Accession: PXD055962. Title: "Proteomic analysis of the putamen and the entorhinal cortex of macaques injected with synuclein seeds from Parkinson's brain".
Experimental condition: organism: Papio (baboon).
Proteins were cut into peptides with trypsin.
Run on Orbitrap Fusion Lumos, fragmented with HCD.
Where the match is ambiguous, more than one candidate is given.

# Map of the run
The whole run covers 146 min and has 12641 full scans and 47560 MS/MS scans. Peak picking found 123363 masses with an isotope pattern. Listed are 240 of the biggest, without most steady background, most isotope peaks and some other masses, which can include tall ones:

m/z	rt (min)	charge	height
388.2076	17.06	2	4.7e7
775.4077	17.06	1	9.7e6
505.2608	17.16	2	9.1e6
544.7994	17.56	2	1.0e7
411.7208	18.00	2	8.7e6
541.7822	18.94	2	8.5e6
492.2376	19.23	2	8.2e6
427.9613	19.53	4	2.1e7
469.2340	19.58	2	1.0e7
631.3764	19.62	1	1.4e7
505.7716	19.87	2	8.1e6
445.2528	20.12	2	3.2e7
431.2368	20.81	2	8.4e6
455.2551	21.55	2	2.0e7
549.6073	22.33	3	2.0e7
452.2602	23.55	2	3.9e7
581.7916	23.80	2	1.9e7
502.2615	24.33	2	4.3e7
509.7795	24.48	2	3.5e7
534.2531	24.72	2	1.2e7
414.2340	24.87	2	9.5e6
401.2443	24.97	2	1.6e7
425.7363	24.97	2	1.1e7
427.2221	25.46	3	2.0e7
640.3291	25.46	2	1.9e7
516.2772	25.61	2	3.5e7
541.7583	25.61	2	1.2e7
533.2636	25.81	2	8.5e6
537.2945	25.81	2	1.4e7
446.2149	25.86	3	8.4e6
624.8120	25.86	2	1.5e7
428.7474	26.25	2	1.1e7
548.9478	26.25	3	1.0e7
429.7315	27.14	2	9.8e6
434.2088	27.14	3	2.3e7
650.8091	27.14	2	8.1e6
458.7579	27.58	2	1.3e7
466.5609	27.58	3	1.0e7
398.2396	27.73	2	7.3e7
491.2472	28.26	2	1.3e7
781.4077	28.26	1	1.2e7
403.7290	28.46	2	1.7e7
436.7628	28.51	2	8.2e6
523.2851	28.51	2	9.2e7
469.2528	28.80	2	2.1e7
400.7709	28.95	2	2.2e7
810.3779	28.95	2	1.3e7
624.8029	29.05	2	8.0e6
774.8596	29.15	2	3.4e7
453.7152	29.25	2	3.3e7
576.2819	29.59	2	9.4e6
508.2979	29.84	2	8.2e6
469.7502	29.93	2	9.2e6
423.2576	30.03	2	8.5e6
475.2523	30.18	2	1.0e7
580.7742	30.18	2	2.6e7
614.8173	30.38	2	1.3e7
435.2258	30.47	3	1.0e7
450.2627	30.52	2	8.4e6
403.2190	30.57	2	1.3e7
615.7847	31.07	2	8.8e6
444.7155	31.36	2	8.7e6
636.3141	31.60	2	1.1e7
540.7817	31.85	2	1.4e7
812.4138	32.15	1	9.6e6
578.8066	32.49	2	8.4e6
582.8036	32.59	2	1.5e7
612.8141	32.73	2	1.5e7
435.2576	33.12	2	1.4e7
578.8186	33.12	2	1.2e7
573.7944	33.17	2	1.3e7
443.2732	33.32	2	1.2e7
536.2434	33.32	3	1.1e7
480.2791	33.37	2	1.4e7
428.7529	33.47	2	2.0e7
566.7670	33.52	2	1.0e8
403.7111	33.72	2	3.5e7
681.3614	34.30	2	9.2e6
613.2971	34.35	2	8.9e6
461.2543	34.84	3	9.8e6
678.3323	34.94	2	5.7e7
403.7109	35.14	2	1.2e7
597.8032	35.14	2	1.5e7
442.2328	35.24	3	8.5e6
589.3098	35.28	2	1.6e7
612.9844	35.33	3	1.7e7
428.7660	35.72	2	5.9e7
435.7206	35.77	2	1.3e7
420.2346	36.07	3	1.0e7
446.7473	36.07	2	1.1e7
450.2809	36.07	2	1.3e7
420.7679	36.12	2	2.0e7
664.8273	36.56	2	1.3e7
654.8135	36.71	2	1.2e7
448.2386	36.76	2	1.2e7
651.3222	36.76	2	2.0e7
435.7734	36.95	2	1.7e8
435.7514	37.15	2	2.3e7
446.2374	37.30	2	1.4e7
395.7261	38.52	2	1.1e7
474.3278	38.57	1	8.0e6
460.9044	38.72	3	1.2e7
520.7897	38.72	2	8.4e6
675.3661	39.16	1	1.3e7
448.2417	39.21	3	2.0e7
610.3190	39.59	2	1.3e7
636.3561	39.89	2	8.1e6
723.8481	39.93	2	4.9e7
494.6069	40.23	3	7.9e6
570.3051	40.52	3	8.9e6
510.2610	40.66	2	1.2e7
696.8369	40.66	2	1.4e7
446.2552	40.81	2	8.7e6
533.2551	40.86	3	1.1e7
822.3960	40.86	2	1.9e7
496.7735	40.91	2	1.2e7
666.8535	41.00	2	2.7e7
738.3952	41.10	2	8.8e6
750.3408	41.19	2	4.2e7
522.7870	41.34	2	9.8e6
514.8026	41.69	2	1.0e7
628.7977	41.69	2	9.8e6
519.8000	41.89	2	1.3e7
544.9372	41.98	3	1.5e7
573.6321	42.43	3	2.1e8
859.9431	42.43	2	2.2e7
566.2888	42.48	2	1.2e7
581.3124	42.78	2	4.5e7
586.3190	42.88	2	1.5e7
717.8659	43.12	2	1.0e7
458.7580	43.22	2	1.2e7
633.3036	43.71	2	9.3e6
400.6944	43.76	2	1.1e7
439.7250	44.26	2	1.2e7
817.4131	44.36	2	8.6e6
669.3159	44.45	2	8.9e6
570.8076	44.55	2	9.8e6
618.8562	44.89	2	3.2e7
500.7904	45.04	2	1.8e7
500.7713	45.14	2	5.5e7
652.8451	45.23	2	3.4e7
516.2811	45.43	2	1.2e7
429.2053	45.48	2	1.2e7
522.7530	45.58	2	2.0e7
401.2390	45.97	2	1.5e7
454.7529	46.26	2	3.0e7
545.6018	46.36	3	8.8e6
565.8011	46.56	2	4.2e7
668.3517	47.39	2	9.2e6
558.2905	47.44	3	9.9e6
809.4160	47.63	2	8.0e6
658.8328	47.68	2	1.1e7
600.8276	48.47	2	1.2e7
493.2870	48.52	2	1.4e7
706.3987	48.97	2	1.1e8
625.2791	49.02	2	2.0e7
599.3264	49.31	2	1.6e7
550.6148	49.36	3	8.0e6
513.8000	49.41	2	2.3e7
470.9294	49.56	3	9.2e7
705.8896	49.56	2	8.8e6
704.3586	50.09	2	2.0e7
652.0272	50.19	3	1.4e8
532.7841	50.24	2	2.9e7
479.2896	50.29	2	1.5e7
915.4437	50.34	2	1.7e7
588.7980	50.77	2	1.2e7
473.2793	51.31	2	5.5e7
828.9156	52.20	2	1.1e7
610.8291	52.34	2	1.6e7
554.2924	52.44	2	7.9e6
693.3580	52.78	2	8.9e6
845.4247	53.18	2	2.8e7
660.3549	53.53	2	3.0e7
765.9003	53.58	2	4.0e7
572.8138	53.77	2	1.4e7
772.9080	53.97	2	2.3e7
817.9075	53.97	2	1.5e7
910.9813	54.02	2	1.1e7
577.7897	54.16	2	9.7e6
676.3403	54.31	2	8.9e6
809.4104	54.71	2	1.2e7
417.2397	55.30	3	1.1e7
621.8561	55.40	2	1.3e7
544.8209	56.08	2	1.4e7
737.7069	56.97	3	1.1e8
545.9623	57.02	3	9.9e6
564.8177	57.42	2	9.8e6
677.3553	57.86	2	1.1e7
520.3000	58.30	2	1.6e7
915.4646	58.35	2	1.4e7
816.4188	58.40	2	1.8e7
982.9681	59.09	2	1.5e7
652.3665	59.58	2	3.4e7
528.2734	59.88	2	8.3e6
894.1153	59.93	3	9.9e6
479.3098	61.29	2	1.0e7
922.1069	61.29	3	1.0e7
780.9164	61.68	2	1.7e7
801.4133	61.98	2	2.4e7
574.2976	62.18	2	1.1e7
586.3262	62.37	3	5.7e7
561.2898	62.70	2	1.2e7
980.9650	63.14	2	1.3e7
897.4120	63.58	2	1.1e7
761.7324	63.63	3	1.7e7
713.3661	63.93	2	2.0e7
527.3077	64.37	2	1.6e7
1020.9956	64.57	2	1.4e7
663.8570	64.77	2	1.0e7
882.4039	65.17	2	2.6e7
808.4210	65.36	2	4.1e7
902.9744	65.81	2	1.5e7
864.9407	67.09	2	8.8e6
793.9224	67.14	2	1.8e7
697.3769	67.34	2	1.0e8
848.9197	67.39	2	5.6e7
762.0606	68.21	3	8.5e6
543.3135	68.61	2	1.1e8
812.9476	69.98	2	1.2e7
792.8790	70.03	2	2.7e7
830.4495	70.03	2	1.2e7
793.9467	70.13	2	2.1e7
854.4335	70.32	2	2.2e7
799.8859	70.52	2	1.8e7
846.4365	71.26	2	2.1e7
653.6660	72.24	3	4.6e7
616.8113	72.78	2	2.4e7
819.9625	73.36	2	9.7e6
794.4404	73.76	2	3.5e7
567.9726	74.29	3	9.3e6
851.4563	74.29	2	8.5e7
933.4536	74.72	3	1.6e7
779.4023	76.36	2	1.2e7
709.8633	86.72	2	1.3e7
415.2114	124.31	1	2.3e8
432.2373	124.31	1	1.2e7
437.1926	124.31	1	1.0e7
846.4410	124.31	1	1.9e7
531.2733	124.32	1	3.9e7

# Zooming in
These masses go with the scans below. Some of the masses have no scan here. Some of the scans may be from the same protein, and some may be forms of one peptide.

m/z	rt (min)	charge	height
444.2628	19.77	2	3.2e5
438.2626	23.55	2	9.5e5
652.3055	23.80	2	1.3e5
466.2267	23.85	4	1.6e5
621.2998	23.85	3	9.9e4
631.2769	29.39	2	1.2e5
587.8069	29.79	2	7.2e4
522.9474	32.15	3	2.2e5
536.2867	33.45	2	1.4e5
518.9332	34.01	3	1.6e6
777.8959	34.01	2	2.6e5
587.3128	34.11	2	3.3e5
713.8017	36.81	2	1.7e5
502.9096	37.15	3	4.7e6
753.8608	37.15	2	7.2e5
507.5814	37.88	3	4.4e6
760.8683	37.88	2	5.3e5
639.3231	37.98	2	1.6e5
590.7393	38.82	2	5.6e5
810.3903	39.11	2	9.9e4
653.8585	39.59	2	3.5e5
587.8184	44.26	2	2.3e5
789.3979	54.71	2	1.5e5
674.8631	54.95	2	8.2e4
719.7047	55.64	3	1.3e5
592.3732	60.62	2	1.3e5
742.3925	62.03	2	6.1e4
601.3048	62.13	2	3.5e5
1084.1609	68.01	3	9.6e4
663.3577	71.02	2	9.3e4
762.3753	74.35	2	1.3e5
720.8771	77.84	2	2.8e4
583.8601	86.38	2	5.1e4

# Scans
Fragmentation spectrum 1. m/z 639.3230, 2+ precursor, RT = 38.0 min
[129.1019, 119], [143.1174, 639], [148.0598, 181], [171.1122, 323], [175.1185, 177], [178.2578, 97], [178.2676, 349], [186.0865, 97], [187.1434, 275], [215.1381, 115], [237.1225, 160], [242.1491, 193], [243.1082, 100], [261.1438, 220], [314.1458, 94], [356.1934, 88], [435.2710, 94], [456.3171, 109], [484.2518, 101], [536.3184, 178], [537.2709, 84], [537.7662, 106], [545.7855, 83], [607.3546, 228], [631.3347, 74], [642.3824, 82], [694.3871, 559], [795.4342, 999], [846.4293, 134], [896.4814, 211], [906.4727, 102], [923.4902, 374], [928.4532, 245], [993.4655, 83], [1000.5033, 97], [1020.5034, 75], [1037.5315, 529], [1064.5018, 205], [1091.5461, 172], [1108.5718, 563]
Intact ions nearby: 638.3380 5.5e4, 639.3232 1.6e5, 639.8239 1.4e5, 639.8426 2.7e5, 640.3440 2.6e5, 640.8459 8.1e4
Labelled peaks:
m/z 148.0598: y1 +E
m/z 261.1438: y2 +L
m/z 456.3171: b4
Matches:
1. KITITDC[+57.0215]GQLE, probability 0.90
Source protein: a variant or close relative of Peptidyl-prolyl cis-trans isomerase A (PPIA, P62941, Papio anubis)

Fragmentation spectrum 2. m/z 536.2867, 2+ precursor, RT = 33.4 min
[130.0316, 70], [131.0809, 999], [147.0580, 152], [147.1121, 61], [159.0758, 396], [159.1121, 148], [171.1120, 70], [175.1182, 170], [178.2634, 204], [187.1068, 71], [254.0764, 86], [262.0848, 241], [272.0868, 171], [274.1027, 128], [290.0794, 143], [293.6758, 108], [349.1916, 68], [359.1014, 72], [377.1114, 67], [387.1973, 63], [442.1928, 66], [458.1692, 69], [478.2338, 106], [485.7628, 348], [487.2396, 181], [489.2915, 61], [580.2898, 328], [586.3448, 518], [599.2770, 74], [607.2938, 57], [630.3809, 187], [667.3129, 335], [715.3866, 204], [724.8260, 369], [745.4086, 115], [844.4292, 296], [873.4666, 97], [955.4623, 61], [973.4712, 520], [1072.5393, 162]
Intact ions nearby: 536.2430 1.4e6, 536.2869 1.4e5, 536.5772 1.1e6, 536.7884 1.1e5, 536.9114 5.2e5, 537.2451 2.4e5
Labelled peaks:
m/z 147.1121: y1 +K
m/z 630.3809: y6
m/z 745.4086: y7 +D
m/z 873.4666: y8 +Q
m/z 485.7628: y9(2+) +P
m/z 442.1928: b4
m/z 171.1120: a2
Matches:
1. TPQDPSSVLK, probability 0.90
Source protein: Guanine nucleotide-binding protein-like 1 (GNL1, A0A2I3LI73, Papio anubis)

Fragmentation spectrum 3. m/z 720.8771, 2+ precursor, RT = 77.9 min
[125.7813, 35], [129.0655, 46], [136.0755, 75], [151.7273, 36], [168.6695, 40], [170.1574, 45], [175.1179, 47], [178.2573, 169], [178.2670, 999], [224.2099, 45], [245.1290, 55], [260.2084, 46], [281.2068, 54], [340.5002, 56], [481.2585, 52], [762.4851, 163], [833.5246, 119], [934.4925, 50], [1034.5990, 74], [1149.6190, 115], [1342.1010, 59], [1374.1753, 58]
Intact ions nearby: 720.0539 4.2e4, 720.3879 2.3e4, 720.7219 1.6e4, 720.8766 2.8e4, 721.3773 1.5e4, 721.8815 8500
Labelled peaks:
m/z 175.1179: y1 +R
m/z 762.4851: y6
m/z 833.5246: y7 +A
m/z 1034.5990: y9 +SN
m/z 1149.6190: y10 +D
Matches:
1. GSFDSNAFTLLLR, probability 0.90
Source protein: COMM domain-containing protein 3 (COMMD3, A0A2I3MHN1, Papio anubis)

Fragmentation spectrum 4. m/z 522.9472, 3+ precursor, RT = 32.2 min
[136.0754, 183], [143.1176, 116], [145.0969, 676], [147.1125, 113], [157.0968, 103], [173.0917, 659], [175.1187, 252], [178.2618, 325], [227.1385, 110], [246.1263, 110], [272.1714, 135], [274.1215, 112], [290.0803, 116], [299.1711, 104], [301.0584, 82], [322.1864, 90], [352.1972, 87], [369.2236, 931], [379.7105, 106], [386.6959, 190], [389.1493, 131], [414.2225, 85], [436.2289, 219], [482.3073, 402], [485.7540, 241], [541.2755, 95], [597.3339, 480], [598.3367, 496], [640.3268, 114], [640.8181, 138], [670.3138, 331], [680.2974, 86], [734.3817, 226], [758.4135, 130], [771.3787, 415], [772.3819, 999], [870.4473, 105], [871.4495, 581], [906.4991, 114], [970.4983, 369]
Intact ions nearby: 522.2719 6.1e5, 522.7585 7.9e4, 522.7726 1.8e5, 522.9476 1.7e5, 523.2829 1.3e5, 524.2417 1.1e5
Labelled peaks:
m/z 147.1125: y1 +K
m/z 970.4983: y8
m/z 485.7540: y8(2+)
m/z 734.3817: y13(2+)
m/z 157.0968: b2 +VG
m/z 597.3339: b6
m/z 906.4991: y8-64
m/z 541.2755: y9-17(2+)
m/z 640.3268: y11-18(2+)
m/z 640.8181: y11-17(2+)
Matches:
1. VGLQAQPM[+15.9949]HTELVK, probability 0.90
Source protein: Ankyrin 2 (ANK2, A0A2I3MZ30, Papio anubis)

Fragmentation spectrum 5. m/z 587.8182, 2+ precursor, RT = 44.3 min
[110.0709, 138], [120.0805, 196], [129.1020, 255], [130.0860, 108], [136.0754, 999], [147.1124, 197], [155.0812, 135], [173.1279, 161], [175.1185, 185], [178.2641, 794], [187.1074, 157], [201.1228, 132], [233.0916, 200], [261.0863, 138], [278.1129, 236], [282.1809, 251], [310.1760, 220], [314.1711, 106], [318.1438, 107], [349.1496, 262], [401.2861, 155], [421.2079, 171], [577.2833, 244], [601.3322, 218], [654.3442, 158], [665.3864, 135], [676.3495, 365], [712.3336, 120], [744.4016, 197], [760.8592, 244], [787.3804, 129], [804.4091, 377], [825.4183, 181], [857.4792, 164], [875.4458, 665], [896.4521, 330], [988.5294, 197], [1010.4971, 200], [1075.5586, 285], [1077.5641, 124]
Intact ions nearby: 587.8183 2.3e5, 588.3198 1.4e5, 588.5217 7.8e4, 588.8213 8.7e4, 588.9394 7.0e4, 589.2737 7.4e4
Labelled peaks:
m/z 147.1124: y1 +K
m/z 577.2833: y5
m/z 676.3495: y6 +V
m/z 804.4091: y7 +Q
m/z 875.4458: y8 +A
m/z 988.5294: y9 +L
m/z 1075.5586: y10 +S
m/z 187.1074: b2 +VS
m/z 129.1020: y1-18
m/z 130.0860: y1-17
m/z 787.3804: y7-17
m/z 282.1809: b3-18
Matches:
1. VSLAQVTDVDK, probability 0.99
Source protein: formyltetrahydrofolate dehydrogenase (ALDH1L1, A0A8I5MZM1, Papio anubis)
Another precursor seems to contribute: YNAC[+57.0215]ILEYK (2+), giving b2 278.1129, y2 310.1760, b3 349.1496, y5 665.3864, y6 825.4183, y7 896.4521, y8 1010.4971

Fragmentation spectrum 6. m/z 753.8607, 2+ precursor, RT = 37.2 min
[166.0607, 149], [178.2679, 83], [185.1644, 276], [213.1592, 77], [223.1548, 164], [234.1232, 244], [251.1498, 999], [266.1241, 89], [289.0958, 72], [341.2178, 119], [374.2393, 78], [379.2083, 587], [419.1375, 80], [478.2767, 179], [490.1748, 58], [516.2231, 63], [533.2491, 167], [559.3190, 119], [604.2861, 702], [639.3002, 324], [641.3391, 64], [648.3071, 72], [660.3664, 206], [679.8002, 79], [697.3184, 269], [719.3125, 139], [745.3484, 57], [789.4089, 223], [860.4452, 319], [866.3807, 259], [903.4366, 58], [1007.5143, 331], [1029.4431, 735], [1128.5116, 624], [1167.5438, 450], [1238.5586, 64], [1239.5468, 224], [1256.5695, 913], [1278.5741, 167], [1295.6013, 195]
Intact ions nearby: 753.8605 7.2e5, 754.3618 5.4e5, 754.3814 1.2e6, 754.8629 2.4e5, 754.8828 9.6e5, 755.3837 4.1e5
Labelled peaks:
m/z 533.2491: y4
m/z 604.2861: y5 +A
m/z 719.3125: y6 +D
m/z 866.3807: y7 +F
m/z 1029.4431: y8 +Y
m/z 1128.5116: y9 +V
m/z 1256.5695: y10 +Q
m/z 697.3184: y11(2+) +H
m/z 251.1498: b2 +LH
m/z 379.2083: b3 +Q
m/z 478.2767: b4 +V
m/z 641.3391: b5 +Y
m/z 903.4366: b7 +FD
m/z 516.2231: y4-17
m/z 1238.5586: y10-18
m/z 1239.5468: y10-17
m/z 223.1548: a2
m/z 745.3484: parent-17(2+)
m/z 266.1241: int. HQ
Matches:
1. LHQVYFDAPTC[+57.0215]R, probability 0.99
Source protein: Synaptophysin (SYP, A0A096MN00, Papio anubis)

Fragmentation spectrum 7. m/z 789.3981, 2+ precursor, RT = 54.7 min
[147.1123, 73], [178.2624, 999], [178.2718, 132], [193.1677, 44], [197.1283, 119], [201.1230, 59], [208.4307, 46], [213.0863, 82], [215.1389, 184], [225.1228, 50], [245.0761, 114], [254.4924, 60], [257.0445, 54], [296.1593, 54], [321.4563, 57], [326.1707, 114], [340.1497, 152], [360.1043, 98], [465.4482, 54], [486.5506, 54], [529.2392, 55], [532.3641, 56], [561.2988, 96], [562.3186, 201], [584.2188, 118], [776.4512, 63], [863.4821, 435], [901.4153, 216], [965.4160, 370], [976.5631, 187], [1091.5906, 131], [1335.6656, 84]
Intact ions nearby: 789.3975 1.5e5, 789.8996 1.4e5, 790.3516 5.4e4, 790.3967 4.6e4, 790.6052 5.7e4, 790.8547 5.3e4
Labelled peaks:
m/z 147.1123: y1 +K
m/z 562.3186: y5
m/z 776.4512: y7 +TI
m/z 863.4821: y8 +S
m/z 976.5631: y9 +I
m/z 1091.5906: y10 +D
m/z 1335.6656: y12 +DE
m/z 225.1228: b2-18
m/z 340.1497: b3-18
m/z 584.2188: b5-18
m/z 215.1389: a2
m/z 360.1043: int. DED
Matches:
1. ELDEDISTISSIQK, probability 0.99
Source protein: Ankyrin 2 (ANK2, A0A2I3MZ30, Papio anubis)

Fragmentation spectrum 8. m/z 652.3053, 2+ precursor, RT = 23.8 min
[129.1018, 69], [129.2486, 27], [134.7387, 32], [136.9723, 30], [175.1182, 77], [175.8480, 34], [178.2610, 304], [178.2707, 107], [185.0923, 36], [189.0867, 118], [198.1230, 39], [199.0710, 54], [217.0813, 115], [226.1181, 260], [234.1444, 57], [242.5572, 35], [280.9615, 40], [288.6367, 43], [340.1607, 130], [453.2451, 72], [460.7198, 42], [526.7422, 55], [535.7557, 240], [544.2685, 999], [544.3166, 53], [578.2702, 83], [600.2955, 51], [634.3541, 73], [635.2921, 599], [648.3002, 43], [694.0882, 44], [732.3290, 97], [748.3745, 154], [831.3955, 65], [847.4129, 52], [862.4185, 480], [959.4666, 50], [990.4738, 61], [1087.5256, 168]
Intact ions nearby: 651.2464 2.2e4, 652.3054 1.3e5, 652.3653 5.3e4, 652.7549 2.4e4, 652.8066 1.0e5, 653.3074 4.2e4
Labelled peaks:
m/z 175.1182: y1 +R
m/z 578.2702: y5
m/z 635.2921: y6 +G
m/z 748.3745: y7 +L
m/z 862.4185: y8 +N
m/z 990.4738: y9 +Q
m/z 1087.5256: y10 +P
m/z 544.2685: y10(2+)
m/z 217.0813: b2 +SE
m/z 535.7557: y10-17(2+)
m/z 199.0710: b2-18
m/z 189.0867: a2
m/z 198.1230: int. PQ-28
m/z 226.1181: int. PQ
m/z 340.1607: int. PQN
m/z 453.2451: int. PQNL
Matches:
1. SEPQNLGGTAC[+71.0371]R, probability 0.70
2. other, probability 0.30
Source protein: small monomeric GTPase (RAB5B, A0A096N657, Papio anubis), if the peptide is right

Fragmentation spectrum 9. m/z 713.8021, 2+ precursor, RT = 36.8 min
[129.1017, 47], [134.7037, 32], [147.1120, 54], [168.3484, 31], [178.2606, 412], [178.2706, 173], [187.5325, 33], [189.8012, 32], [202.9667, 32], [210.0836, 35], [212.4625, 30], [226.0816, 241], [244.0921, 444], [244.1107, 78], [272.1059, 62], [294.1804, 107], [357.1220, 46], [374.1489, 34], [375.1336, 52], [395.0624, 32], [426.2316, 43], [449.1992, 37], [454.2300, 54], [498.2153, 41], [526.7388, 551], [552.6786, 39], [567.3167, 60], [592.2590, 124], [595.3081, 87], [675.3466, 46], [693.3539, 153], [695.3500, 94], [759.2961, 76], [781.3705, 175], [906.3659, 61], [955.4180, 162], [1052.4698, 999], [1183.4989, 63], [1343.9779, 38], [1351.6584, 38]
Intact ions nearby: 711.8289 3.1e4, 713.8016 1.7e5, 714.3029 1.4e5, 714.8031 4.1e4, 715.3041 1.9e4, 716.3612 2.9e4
Labelled peaks:
m/z 147.1120: y1 +K
m/z 294.1804: y2 +F
m/z 595.3081: y5 +TAE
m/z 781.3705: y7 +GE
m/z 955.4180: y8 +C[+71.0371]
m/z 1052.4698: y9 +P
m/z 526.7388: y9(2+)
m/z 592.2590: y10(2+) +M
m/z 244.0921: b2 +EN
m/z 375.1336: b3 +M
m/z 129.1017: y1-18
m/z 226.0816: b2-18
m/z 357.1220: b3-18
m/z 244.1107: int. PC[+71.0371]-28
m/z 272.1059: int. PC[+71.0371]
m/z 449.1992: int. TAEF
Matches:
1. ENMPC[+71.0371]GETAEFK, probability 0.90
Source protein: Oxidation resistance protein 1 (OXR1, A0A2I3N8P9, Papio anubis)

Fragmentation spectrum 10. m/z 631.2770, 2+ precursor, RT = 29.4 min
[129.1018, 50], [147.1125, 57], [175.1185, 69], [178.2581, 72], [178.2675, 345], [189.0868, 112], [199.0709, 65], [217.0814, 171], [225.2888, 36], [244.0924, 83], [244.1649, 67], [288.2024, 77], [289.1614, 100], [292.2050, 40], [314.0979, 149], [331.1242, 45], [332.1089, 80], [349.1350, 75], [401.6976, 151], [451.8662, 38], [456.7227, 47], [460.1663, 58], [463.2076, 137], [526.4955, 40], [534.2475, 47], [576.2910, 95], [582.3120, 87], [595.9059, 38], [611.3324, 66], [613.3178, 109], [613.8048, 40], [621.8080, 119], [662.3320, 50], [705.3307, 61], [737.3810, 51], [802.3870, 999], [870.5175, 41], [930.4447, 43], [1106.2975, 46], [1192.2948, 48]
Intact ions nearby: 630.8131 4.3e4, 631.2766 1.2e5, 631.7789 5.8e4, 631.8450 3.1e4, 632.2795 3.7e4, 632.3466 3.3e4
Labelled peaks:
m/z 175.1185: y1 +R
m/z 289.1614: y3 +GG
m/z 463.2076: y4 +C[+71.0371]
m/z 576.2910: y5 +I
m/z 705.3307: y6 +E
m/z 802.3870: y7 +P
m/z 401.6976: y7(2+)
m/z 930.4447: y8 +Q
m/z 217.0814: b2 +DT
m/z 332.1089: b3 +D
m/z 460.1663: b4 +Q
m/z 456.7227: y8-18(2+)
m/z 199.0709: b2-18
m/z 314.0979: b3-18
m/z 189.0868: a2
m/z 244.0924: int. DQ
Matches:
1. DTDQPEIC[+71.0371]GGR, probability 0.90
Source protein: Ankyrin 2 (ANK2, A0A2I3MZ30, Papio anubis)

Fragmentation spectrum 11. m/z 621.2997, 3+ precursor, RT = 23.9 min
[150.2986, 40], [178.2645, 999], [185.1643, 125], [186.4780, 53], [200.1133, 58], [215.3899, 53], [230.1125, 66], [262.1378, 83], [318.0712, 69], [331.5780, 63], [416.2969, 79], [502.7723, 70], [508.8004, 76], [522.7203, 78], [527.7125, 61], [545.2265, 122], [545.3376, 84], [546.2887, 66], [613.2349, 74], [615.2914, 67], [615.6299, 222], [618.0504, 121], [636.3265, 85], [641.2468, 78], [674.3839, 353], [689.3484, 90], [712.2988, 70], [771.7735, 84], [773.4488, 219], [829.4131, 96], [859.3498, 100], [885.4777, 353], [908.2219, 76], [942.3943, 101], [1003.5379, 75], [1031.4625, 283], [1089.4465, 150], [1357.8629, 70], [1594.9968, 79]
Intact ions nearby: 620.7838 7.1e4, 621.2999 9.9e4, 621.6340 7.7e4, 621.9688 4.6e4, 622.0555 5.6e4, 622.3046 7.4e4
Labelled peaks:
m/z 416.2969: y3 +LRK
m/z 545.3376: y4 +E
m/z 674.3839: y5 +E
m/z 773.4488: y6 +V
m/z 1003.5379: y8 +TE
m/z 859.3498: b7
m/z 1089.4465: b9 +TE
m/z 545.2265: b9(2+)
m/z 712.2988: b6-18
m/z 942.3943: b8-18
m/z 230.1125: a2
m/z 615.2914: parent-18(3+)
m/z 615.6299: parent-17(3+)
Matches:
1. EQNRDSETEVEELRK, probability 0.90
Source protein: Oxidation resistance protein 1 (OXR1, A0A2I3N8P9, Papio anubis)

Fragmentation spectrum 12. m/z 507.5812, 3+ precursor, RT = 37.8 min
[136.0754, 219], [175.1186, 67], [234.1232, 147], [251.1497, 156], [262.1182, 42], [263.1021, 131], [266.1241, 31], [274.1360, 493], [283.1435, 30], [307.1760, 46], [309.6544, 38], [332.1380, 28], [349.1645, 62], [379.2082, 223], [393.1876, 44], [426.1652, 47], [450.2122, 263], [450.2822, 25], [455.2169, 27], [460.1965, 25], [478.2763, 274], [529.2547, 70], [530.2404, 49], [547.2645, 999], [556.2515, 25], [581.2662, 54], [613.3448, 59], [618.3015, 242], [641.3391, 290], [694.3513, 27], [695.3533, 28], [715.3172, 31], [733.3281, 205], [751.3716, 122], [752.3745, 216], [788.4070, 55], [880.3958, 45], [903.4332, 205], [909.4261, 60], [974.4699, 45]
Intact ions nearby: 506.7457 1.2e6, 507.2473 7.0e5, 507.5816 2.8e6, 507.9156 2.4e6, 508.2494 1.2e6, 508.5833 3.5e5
Relative to scan 6, this peptide measures about 14.01 Da heavier. Shared peaks include that scan's b2, b3, b4, b5 and b7. Moved by the same mass: scan 6's y4 to 547.2645, y5 to 618.3015, y6 to 733.3281, y7 to 880.3958.
Labelled peaks:
m/z 175.1186: y1 +R
m/z 349.1645: y2 +C[+71.0371]
m/z 450.2122: y3 +T
m/z 547.2645: y4 +P
m/z 274.1360: y4(2+)
m/z 618.3015: y5 +A
m/z 309.6544: y5(2+)
m/z 733.3281: y6 +D
m/z 880.3958: y7 +F
m/z 251.1497: b2 +LH
m/z 379.2082: b3 +Q
m/z 478.2763: b4 +V
m/z 641.3391: b5 +Y
m/z 788.4070: b6 +F
m/z 903.4332: b7 +D
m/z 974.4699: b8 +A
m/z 332.1380: y2-17
m/z 529.2547: y4-18
m/z 530.2404: y4-17
m/z 715.3172: y6-18
m/z 450.2822: a4
m/z 613.3448: a5
m/z 263.1021: int. FD
m/z 266.1241: int. HQ
m/z 426.1652: int. YFD
m/z 136.0754: Y immonium
Matches:
1. LHQVYFDAPTC[+71.0371]R, probability 0.90
Source protein: Synaptophysin (SYP, A0A096MN00, Papio anubis)

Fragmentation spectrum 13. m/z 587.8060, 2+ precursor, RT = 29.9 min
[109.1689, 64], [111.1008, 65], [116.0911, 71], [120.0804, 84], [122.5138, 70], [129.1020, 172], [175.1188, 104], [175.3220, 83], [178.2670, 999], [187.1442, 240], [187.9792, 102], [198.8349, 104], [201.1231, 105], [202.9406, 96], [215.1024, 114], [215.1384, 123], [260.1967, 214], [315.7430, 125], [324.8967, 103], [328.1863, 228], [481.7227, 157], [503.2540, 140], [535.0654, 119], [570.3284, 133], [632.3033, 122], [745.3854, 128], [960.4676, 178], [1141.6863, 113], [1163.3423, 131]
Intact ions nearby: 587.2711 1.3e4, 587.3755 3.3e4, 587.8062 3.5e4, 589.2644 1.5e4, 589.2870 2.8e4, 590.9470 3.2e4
Labelled peaks:
m/z 175.1188: y1 +R
m/z 503.2540: y5
m/z 632.3033: y6 +E
m/z 745.3854: y7 +L
m/z 960.4676: y9 +TN
m/z 215.1384: b2 +TI
m/z 187.1442: a2
Matches:
1. TITNLEGSPSR, probability 0.99
Source protein: ELKS/RAB6-interacting/CAST family member 2 (ERC2, A0A096N117, Papio anubis)

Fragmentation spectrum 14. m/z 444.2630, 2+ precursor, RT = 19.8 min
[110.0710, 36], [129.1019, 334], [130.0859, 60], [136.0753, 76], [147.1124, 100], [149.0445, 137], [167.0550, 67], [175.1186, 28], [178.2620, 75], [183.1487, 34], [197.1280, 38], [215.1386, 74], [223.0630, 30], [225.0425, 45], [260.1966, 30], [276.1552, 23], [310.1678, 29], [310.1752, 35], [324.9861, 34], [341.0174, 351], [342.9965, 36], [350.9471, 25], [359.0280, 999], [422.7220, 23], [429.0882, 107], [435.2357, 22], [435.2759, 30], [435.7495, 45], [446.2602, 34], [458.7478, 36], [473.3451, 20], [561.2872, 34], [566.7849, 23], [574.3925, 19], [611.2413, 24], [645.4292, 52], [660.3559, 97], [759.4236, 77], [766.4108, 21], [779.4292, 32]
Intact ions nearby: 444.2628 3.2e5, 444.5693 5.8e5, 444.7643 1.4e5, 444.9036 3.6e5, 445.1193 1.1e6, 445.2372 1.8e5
Labelled peaks:
m/z 147.1124: y1 +K
m/z 276.1552: y2 +E
m/z 446.2602: y4 +GL
m/z 561.2872: y5 +D
m/z 660.3559: y6 +V
m/z 759.4236: y7 +V
m/z 129.1019: y1-18
m/z 130.0859: y1-17
m/z 435.7495: parent-17(2+)
Matches:
1. KVVDGLEK, probability 0.90
Source protein: Catechol O-methyltransferase (COMT, A0A096NUJ8, Papio anubis)

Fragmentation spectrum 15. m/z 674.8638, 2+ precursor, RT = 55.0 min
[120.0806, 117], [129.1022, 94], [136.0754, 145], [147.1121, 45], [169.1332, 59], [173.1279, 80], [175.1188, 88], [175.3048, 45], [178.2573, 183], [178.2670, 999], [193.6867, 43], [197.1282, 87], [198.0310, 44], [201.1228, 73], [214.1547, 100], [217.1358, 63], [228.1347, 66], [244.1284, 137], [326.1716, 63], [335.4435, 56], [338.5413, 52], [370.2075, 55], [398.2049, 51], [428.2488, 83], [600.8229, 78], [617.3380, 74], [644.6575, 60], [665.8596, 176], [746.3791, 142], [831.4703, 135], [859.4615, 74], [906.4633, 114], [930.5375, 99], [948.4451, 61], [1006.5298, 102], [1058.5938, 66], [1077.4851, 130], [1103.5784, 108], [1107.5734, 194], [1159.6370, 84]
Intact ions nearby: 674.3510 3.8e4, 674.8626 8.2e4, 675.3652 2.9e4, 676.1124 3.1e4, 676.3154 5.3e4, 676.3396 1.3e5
Labelled peaks:
m/z 175.1188: y1 +R
m/z 746.3791: y6
m/z 859.4615: y7 +L
m/z 1006.5298: y8 +F
m/z 1107.5734: y9 +T
m/z 326.1716: b3-17
m/z 214.1547: a2
m/z 665.8596: parent-18(2+)
m/z 120.0806: F immonium
Matches:
1. QITFLNTQIDR, probability 0.99
Source protein: Regulator of G protein signaling 6 (RGS6, A0A2I3LTQ5, Papio anubis)
Another precursor seems to contribute: AGVAAPATQVTQVTLQSVQR (3+), giving b3 228.1347, b5 370.2075, y5 617.3380, y7 831.4703, y8 930.5375, y9 1058.5938, y10 1159.6370

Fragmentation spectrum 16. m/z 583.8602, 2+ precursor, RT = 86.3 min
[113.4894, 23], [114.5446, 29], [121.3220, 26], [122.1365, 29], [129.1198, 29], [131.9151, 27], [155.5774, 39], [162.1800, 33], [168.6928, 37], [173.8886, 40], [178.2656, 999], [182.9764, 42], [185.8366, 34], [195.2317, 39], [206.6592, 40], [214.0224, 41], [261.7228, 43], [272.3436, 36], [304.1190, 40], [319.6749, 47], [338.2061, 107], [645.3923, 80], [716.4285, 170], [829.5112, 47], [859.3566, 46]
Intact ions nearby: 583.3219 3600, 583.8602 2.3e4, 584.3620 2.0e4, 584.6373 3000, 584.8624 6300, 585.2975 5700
Labelled peaks:
m/z 645.3923: y6
m/z 716.4285: y7 +A
m/z 829.5112: y8 +I
m/z 338.2061: b3 +[-17.0265]-QLI
Matches:
1. [-17.0265]-QLIIASIGQLK, probability 0.90
Source protein: Tubulin-specific chaperone E (TBCE, A0A096N7W2, Papio anubis)

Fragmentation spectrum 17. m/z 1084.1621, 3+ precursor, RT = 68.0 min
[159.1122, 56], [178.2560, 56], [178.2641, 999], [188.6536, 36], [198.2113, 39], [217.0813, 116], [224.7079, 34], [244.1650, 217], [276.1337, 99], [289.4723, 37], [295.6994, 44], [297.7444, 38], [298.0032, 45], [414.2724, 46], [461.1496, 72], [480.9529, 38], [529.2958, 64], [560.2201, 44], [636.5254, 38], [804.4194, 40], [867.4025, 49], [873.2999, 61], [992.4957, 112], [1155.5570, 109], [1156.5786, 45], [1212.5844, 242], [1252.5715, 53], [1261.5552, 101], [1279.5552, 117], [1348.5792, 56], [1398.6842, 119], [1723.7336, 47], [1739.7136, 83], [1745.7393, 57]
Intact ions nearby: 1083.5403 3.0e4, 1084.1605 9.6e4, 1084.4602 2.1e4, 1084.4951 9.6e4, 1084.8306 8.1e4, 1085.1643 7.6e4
Labelled peaks:
m/z 244.1650: y2 +PK
m/z 414.2724: y4 +GI
m/z 529.2958: y5 +D
m/z 804.4194: y7 +FQ
m/z 992.4957: y9 +ST
m/z 1155.5570: y10 +Y
m/z 1212.5844: y11 +G
m/z 1398.6842: y13 +SV
m/z 217.0813: b2 +ES
m/z 873.2999: b7
m/z 1279.5552: b11
m/z 1739.7136: b15
m/z 1261.5552: b11-18
m/z 1348.5792: b12-18
m/z 276.1337: int. FQ
m/z 461.1496: int. SEED
Matches:
1. ESETC[+57.0215]D[+14.0157]HPPIVSEEDISVGYSTFQDGIPK, probability 0.20
2. ESE[+14.0157]TC[+57.0215]DHPPIVSEEDISVGYSTFQDGIPK, probability 0.15
3. other, probability 0.65
Source protein: Ankyrin 2 (ANK2, A0A2I3MZ30, Papio anubis), if the peptide is right

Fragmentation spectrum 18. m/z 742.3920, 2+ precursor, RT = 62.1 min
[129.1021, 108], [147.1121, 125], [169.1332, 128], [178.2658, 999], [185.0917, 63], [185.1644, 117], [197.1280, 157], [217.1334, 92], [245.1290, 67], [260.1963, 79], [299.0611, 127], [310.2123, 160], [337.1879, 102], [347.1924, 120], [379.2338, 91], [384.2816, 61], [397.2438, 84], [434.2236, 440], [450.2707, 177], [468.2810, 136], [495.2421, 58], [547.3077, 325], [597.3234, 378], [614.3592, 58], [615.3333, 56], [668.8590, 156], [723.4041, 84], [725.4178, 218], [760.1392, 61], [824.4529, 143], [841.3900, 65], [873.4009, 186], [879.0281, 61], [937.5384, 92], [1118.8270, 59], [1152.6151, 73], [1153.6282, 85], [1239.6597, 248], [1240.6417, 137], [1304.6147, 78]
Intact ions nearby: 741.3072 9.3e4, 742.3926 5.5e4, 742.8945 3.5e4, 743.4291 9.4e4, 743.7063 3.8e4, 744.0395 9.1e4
Labelled peaks:
m/z 147.1121: y1 +K
m/z 260.1963: y2 +L
m/z 723.4041: y7
m/z 824.4529: y8 +T
m/z 937.5384: y9 +L
m/z 1152.6151: y12 +GSA
m/z 1239.6597: y13 +S
m/z 668.8590: y14(2+) +P
m/z 245.1290: b2 +FP
m/z 129.1021: y1-18
m/z 217.1334: a2
m/z 1153.6282: y12+i
Matches:
1. FPSGSALTGTFSALK, probability 0.99
Source protein: Tubulin-specific chaperone E (TBCE, A0A096N7W2, Papio anubis)

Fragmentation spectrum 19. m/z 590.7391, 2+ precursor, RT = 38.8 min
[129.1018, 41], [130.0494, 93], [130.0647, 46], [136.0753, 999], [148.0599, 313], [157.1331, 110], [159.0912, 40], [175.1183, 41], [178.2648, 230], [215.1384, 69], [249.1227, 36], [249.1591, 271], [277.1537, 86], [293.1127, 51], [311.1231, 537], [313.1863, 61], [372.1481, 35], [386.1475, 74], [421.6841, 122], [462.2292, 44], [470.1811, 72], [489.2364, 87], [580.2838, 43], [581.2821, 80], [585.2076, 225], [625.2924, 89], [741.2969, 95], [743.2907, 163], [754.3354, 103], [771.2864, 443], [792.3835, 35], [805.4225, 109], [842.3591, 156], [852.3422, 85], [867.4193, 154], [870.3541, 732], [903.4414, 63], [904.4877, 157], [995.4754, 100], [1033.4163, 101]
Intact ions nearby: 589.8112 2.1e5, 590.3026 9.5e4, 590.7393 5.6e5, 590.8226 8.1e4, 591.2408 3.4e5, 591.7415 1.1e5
Labelled peaks:
m/z 148.0599: y1 +E
m/z 311.1231: y2 +Y
m/z 470.1811: b4
m/z 585.2076: b5 +D
m/z 771.2864: b6 +W
m/z 386.1475: b6(2+)
m/z 870.3541: b7 +V
m/z 1033.4163: b8 +Y
m/z 130.0494: y1-18
m/z 293.1127: y2-18
m/z 852.3422: b7-18
m/z 743.2907: a6
m/z 842.3591: a7
m/z 136.0753: Y immonium
m/z 159.0912: W immonium
Matches:
1. SC[+71.0371]AHDWVYE, probability 0.70
2. other, probability 0.30
Source protein: a variant or close relative of Nucleoside diphosphate kinase (A0A2I3MC14, Papio anubis), if the peptide is right

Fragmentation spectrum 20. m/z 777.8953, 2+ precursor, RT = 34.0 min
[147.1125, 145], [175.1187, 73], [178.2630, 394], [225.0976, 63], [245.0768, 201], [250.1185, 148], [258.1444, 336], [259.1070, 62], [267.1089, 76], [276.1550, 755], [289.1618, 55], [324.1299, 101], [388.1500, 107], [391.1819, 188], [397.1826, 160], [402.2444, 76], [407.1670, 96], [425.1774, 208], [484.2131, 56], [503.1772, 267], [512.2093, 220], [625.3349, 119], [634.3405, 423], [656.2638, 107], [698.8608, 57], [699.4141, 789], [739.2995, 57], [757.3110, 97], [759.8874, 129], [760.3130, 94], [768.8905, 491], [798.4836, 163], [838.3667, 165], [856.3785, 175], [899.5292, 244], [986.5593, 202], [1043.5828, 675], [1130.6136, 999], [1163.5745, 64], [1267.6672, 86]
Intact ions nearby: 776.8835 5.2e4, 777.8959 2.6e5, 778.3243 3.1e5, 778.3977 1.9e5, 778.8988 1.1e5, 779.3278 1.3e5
Labelled peaks:
m/z 175.1187: y1 +R
m/z 289.1618: y2 +N
m/z 402.2444: y3 +L
m/z 699.4141: y6 +PSI
m/z 798.4836: y7 +V
m/z 899.5292: y8 +T
m/z 986.5593: y9 +S
m/z 1043.5828: y10 +G
m/z 1130.6136: y11 +S
m/z 1267.6672: y12 +H
m/z 634.3405: y12(2+)
m/z 698.8608: y13(2+) +E
m/z 425.1774: b4
m/z 512.2093: b5 +S
m/z 656.2638: b7 +GS
m/z 757.3110: b8 +T
m/z 856.3785: b9 +V
m/z 625.3349: y12-18(2+)
m/z 407.1670: b4-18
m/z 739.2995: b8-18
m/z 838.3667: b9-18
m/z 397.1826: a4
m/z 484.2131: a5
m/z 768.8905: parent-18(2+)
m/z 225.0976: int. HS
m/z 267.1089: int. EH
Matches:
1. GTEHSGSTVPSILNR, probability 0.99
Source protein: V-type proton ATPase subunit a (ATP6V0A1, A0A096P5T1, Papio anubis)

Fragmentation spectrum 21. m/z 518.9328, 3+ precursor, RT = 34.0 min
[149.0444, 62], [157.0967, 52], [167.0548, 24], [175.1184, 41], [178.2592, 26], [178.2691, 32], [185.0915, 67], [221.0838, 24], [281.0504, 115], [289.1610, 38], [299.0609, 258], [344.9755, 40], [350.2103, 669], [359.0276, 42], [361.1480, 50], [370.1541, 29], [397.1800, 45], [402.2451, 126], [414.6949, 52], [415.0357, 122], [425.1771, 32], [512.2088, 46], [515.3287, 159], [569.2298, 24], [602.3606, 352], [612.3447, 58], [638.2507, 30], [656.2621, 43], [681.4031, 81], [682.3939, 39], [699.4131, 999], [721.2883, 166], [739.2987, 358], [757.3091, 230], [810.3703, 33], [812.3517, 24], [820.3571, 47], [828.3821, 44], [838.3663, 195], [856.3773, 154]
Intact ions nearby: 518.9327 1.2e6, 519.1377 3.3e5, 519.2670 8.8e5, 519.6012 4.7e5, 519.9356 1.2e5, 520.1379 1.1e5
Same neutral mass as scan 20, at another charge and at about the same time. Shared peaks include scan 20's b5, b7, b8, b9, y1, y2, y3 and y6.
Labelled peaks:
m/z 175.1184: y1 +R
m/z 289.1610: y2 +N
m/z 402.2451: y3 +L
m/z 515.3287: y4 +I
m/z 602.3606: y5 +S
m/z 699.4131: y6 +P
m/z 350.2103: y6(2+)
m/z 425.1771: b4
m/z 512.2088: b5 +S
m/z 569.2298: b6 +G
m/z 656.2621: b7 +S
m/z 757.3091: b8 +T
m/z 856.3773: b9 +V
m/z 681.4031: y6-18
m/z 638.2507: b7-18
m/z 739.2987: b8-18
m/z 370.1541: b8-18(2+)
m/z 838.3663: b9-18
m/z 397.1800: a4
m/z 828.3821: a9
m/z 157.0967: int. PS-28
m/z 185.0915: int. PS
Matches:
1. GTEHSGSTVPSILNR, probability 0.99
Source protein: V-type proton ATPase subunit a (ATP6V0A1, A0A096P5T1, Papio anubis)

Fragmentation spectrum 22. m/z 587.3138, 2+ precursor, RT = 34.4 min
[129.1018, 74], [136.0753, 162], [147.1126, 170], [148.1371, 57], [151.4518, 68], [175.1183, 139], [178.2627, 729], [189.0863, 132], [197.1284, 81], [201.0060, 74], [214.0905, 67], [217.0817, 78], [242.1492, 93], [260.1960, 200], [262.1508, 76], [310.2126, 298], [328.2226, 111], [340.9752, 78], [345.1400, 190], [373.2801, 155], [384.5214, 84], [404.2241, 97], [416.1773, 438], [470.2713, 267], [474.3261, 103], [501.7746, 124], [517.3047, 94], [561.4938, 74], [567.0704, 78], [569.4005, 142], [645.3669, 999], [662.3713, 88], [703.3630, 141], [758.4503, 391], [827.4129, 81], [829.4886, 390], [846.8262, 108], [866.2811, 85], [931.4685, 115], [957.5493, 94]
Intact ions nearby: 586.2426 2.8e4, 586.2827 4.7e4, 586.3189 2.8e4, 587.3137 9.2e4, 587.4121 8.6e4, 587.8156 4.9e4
Labelled peaks:
m/z 175.1183: y1 +R
m/z 262.1508: y2 +S
m/z 404.2241: y4 +AA
m/z 517.3047: y5 +I
m/z 645.3669: y7 +GA
m/z 758.4503: y8 +I
m/z 829.4886: y9 +A
m/z 957.5493: y10 +Q
m/z 217.0817: b2 +SE
m/z 345.1400: b3 +Q
m/z 416.1773: b4 +A
m/z 470.2713: y10-18(2+)
m/z 189.0863: a2
m/z 242.1492: int. AIG
Matches:
1. SEQAIGAIAASR, probability 0.99
Source protein: Plexin-C1 (PLXNC1, A0A096MUA0, Papio anubis)

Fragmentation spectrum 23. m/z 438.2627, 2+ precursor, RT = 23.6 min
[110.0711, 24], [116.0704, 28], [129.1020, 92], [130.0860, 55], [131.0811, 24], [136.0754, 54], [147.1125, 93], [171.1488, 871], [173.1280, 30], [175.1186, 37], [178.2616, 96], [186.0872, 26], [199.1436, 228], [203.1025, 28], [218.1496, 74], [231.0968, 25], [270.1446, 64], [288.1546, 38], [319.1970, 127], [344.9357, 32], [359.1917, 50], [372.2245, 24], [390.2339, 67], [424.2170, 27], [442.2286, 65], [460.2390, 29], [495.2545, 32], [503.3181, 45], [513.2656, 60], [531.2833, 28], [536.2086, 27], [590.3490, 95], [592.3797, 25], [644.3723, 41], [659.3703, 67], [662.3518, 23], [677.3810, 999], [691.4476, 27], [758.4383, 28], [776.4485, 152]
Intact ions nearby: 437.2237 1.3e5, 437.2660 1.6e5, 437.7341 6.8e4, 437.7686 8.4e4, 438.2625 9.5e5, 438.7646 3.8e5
Labelled peaks:
m/z 147.1125: y1 +K
m/z 218.1496: y2 +A
m/z 319.1970: y3 +T
m/z 390.2339: y4 +A
m/z 503.3181: y5 +L
m/z 590.3490: y6 +S
m/z 677.3810: y7 +S
m/z 776.4485: y8 +V
m/z 199.1436: b2 +VV
m/z 129.1020: y1-18
m/z 130.0860: y1-17
m/z 372.2245: y4-18
m/z 659.3703: y7-18
m/z 758.4383: y8-18
m/z 171.1488: a2
m/z 270.1446: int. SSL-18
m/z 288.1546: int. SSL
m/z 359.1917: int. SSLA
Matches:
1. VVSSLATAK, probability 0.99
Source protein: Serine/threonine-protein kinase DCLK1 (DCLK1, A0A2I3MD97, Papio anubis)

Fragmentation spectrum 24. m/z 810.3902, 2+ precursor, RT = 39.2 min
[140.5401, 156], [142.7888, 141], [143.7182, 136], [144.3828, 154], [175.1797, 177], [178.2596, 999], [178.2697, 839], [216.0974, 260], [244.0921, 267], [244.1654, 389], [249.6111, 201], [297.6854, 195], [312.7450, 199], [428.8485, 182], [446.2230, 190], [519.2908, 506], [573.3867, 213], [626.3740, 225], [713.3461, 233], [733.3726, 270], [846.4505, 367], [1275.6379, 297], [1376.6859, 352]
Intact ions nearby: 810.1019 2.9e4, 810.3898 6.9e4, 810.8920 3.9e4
Labelled peaks:
m/z 244.1654: y2 +PK
m/z 446.2230: y4 +SD
m/z 733.3726: y7 +TSV
m/z 846.4505: y8 +L
m/z 1275.6379: y13
m/z 1376.6859: y14 +T
m/z 244.0921: b2 +NE
m/z 216.0974: a2
Matches:
1. NETGGSEVLTSVSDPK, probability 0.90
Source protein: Gamma-aminobutyric acid receptor subunit beta-1 (GABRB1, A0A096MTC5, Papio anubis)

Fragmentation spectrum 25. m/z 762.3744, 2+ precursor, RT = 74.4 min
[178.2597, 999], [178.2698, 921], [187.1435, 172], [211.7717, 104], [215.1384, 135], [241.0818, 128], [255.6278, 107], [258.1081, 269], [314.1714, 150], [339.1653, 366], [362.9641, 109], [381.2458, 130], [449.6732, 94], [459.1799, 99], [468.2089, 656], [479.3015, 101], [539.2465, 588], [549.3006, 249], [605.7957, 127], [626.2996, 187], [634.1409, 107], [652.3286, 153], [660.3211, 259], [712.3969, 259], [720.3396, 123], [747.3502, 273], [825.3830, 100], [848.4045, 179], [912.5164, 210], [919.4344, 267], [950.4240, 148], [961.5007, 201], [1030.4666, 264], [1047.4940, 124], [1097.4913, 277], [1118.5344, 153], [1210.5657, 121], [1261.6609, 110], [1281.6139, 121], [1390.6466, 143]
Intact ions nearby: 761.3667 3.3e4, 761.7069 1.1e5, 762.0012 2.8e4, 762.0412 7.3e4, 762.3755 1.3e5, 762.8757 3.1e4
Labelled peaks:
m/z 720.3396: y6
m/z 950.4240: y8 +TE
m/z 1097.4913: y9 +F
m/z 1210.5657: y10 +L
m/z 605.7957: y10(2+)
m/z 1281.6139: y11 +A
m/z 314.1714: b3 +ELA
m/z 215.1384: a2
Matches:
1. ELALFTEGEDMLR, probability 0.90
Source protein: Acyl-coenzyme A oxidase (ACOX3, A0A8I5NCG8, Papio anubis)

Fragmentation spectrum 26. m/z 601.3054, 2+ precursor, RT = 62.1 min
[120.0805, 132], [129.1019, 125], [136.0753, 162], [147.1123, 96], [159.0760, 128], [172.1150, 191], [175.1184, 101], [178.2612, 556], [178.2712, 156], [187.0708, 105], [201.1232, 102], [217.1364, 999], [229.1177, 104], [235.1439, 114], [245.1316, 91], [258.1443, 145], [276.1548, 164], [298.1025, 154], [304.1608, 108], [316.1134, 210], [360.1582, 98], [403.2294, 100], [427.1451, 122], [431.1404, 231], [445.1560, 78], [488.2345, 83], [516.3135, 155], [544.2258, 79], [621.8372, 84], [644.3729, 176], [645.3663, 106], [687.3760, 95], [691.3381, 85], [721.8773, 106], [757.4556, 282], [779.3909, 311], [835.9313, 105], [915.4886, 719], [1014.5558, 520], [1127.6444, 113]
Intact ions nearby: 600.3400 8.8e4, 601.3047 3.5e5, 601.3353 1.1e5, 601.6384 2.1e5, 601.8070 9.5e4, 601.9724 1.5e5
Labelled peaks:
m/z 175.1184: y1 +R
m/z 304.1608: y2 +E
m/z 403.2294: y3 +V
m/z 516.3135: y4 +L
m/z 644.3729: y5 +Q
m/z 757.4556: y6 +L
m/z 316.1134: b3 +[+42.0106]-ADS
m/z 445.1560: b4 +E
m/z 298.1025: b3-18
m/z 427.1451: b4-18
Matches:
1. [+42.0106]-ADSELQLVER, probability 0.99
Source protein: Adenine phosphoribosyltransferase (A0A096MNR2, Papio anubis)

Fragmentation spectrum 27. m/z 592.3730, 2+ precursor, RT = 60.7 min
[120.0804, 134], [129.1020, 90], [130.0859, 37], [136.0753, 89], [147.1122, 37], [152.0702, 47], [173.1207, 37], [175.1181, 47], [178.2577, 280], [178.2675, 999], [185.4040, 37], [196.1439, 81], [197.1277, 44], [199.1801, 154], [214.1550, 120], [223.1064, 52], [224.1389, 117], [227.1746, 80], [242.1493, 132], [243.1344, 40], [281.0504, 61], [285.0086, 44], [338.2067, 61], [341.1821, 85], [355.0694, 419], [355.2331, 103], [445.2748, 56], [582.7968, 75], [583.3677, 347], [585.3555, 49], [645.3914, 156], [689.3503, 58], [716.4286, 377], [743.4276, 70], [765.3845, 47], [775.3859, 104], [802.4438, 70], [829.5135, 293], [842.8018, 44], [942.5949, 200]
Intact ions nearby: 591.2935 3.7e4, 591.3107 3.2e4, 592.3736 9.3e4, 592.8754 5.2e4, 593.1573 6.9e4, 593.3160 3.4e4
Against scan 16, this peptide measures about 17.03 Da heavier. The peaks in common include that scan's y6, y7 and y8. Moved by the same mass: scan 16's b3 to 355.2331.
Labelled peaks:
m/z 147.1122: y1 +K
m/z 445.2748: y4 +GQL
m/z 645.3914: y6 +SI
m/z 716.4286: y7 +A
m/z 829.5135: y8 +I
m/z 942.5949: y9 +I
m/z 242.1493: b2 +QL
m/z 355.2331: b3 +I
m/z 129.1020: y1-18
m/z 130.0859: y1-17
m/z 224.1389: b2-18
m/z 338.2067: b3-17
m/z 214.1550: a2
m/z 583.3677: parent-18(2+)
Matches:
1. QLIIASIGQLK, probability 0.99
Source protein: Tubulin-specific chaperone E (TBCE, A0A096N7W2, Papio anubis)

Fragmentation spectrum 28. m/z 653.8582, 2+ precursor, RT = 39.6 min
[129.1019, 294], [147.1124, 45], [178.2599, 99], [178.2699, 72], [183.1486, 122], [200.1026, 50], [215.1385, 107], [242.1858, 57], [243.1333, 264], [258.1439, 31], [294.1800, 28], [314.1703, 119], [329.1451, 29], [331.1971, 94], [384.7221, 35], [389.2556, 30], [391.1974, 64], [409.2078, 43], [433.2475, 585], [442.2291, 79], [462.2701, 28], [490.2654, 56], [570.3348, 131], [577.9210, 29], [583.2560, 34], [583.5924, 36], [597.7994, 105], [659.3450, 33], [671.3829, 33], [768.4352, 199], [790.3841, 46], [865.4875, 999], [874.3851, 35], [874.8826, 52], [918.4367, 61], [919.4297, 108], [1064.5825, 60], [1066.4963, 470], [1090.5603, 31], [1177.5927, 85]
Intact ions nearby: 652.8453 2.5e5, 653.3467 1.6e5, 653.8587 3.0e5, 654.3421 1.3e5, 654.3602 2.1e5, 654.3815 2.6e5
Labelled peaks:
m/z 570.3348: y5
m/z 671.3829: y6 +T
m/z 768.4352: y7 +P
m/z 384.7221: y7(2+)
m/z 865.4875: y8 +P
m/z 433.2475: y8(2+)
m/z 1064.5825: y10 +AQ
m/z 243.1333: b2 +LE
m/z 314.1703: b3 +A
m/z 442.2291: b4 +Q
m/z 215.1385: a2
m/z 200.1026: int. AQ
m/z 329.1451: int. EAQ
Matches:
1. LEAQPPTPGQLR, probability 0.99
Source protein: Transmembrane protein 65 (TMEM65, A0A096N0D0, Papio anubis)

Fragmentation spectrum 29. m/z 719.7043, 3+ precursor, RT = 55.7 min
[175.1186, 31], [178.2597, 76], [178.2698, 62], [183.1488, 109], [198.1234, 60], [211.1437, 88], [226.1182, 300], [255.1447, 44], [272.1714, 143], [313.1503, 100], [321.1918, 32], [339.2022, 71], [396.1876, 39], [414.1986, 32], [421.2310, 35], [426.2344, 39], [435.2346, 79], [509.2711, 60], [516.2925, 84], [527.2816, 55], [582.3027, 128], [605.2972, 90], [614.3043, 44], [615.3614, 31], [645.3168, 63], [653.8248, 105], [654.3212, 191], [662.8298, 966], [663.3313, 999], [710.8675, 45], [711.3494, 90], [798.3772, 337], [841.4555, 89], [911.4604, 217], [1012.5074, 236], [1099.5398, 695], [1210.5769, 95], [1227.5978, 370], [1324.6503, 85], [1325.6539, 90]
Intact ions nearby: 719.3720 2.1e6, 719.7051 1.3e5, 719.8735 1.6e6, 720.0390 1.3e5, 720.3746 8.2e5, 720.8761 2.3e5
Labelled peaks:
m/z 175.1186: y1 +R
m/z 272.1714: y2 +P
m/z 516.2925: y4 +PF
m/z 615.3614: y5 +V
m/z 841.4555: y7 +PE
m/z 421.2310: y7(2+)
m/z 255.1447: y2-17
Matches:
1. KANILIM[+15.9949]DTGENPEVPFPR, probability 0.90
Source protein: V-type proton ATPase subunit a (ATP6V0A1, A0A096P5T1, Papio anubis)
Another precursor seems to contribute: IPQSTLSEFYPR (2+), giving b2 211.1437, b3 339.2022, b4 426.2344, y3 435.2346, b5 527.2816, y4 582.3027, y5 711.3494, y6 798.3772, y7 911.4604, y8 1012.5074, y9 1099.5398, y10 1227.5978, y11 1324.6503

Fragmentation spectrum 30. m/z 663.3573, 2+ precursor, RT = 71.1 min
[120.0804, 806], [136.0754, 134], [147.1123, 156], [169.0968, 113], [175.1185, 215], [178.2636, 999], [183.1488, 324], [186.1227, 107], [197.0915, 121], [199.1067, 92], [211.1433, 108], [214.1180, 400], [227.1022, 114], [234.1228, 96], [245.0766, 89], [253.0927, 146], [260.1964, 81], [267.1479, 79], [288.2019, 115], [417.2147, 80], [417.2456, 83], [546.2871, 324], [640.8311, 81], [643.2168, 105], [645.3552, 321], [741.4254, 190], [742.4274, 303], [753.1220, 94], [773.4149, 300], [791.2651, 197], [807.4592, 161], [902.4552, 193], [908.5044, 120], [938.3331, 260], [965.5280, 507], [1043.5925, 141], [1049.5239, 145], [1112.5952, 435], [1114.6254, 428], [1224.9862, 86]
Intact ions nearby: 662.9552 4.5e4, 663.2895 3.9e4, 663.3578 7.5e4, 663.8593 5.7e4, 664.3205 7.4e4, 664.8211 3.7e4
Labelled peaks:
m/z 147.1123: y1 +K
m/z 260.1964: y2 +I
m/z 807.4592: y7
m/z 908.5044: y8 +T
m/z 965.5280: y9 +G
m/z 1112.5952: y10 +F
m/z 214.1180: b2 +VN
m/z 197.0915: b2-17
m/z 186.1227: a2
m/z 120.0804: F immonium
Matches:
1. VNFGTDFLTAIK, probability 0.99
Source protein: Tubulin-specific chaperone E (TBCE, A0A096N7W2, Papio anubis)
Another precursor seems to contribute: DHFM[+15.9949]DEFFEQVEEIR (3+), giving y1 175.1185, b2 253.0927, y2 288.2019, y3 417.2456, y4 546.2871, y5 645.3552, y6 773.4149, b6 791.2651, y7 902.4552, b7 938.3331, y8 1049.5239

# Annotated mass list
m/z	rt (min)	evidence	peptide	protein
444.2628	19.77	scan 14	KVVDGLEK	COMT
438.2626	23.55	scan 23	VVSSLATAK	DCLK1
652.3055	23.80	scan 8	SEPQNLGGTAC[+71.0371]R (uncertain)	RAB5B, if the peptide is right
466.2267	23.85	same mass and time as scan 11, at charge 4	EQNRDSETEVEELRK	OXR1
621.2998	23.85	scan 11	EQNRDSETEVEELRK	OXR1
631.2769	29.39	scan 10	DTDQPEIC[+71.0371]GGR	ANK2
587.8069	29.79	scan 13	TITNLEGSPSR	ERC2
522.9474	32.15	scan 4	VGLQAQPM[+15.9949]HTELVK	ANK2
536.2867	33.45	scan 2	TPQDPSSVLK	GNL1
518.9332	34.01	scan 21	GTEHSGSTVPSILNR	ATP6V0A1
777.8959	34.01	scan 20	GTEHSGSTVPSILNR	ATP6V0A1
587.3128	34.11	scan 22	SEQAIGAIAASR	PLXNC1
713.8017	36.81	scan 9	ENMPC[+71.0371]GETAEFK	OXR1
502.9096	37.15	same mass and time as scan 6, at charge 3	LHQVYFDAPTC[+57.0215]R	SYP
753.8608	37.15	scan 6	LHQVYFDAPTC[+57.0215]R	SYP
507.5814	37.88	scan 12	LHQVYFDAPTC[+71.0371]R	SYP
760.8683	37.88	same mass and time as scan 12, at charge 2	LHQVYFDAPTC[+71.0371]R	SYP
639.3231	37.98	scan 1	KITITDC[+57.0215]GQLE	a variant or close relative of PPIA
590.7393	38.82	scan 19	SC[+71.0371]AHDWVYE (uncertain)	a variant or close relative of Nucleoside diphosphate kinase (A0A2I3MC14), if the peptide is right
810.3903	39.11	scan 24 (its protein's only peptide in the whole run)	NETGGSEVLTSVSDPK	GABRB1 (rests on one peptide)
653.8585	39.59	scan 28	LEAQPPTPGQLR	TMEM65
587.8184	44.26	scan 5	VSLAQVTDVDK	ALDH1L1
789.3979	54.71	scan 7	ELDEDISTISSIQK	ANK2
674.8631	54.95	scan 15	QITFLNTQIDR	RGS6
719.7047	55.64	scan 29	KANILIM[+15.9949]DTGENPEVPFPR	ATP6V0A1
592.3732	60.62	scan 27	QLIIASIGQLK	TBCE
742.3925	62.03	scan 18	FPSGSALTGTFSALK	TBCE
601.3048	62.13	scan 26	[+42.0106]-ADSELQLVER	Adenine phosphoribosyltransferase (A0A096MNR2)
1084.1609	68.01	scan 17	ESETC[+57.0215]D[+14.0157]HPPIVSEEDISVGYSTFQDGIPK (only a guess)	ANK2, if the peptide is right
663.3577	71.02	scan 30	VNFGTDFLTAIK	TBCE
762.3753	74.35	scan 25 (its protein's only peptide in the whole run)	ELALFTEGEDMLR	ACOX3 (rests on one peptide)
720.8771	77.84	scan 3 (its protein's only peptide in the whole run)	GSFDSNAFTLLLR	COMMD3 (rests on one peptide)
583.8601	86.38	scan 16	[-17.0265]-QLIIASIGQLK	TBCE

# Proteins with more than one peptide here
- Scans 4, 7 and 10: 3 peptides of Ankyrin 2 (ANK2, A0A2I3MZ30, Papio anubis). These scans cover residues 1221-1234, 2773-2783 and 2868-2881 of its 4144 residues. Scan 17 may belong here too.
- Scans 9 and 11: 2 peptides of Oxidation resistance protein 1 (OXR1, A0A2I3N8P9, Papio anubis). These scans cover residues 467-478 and 490-504 of its 873 residues.
- Scans 16, 18, 27 and 30: 3 peptides of Tubulin-specific chaperone E (TBCE, A0A096N7W2, Papio anubis). These scans cover residues 75-86, 193-207 and 407-417 of its 578 residues.
- Scans 20, 21 and 29: 2 peptides of V-type proton ATPase subunit a (ATP6V0A1, A0A096P5T1, Papio anubis). These scans cover residues 74-92 and 340-354 of its 837 residues.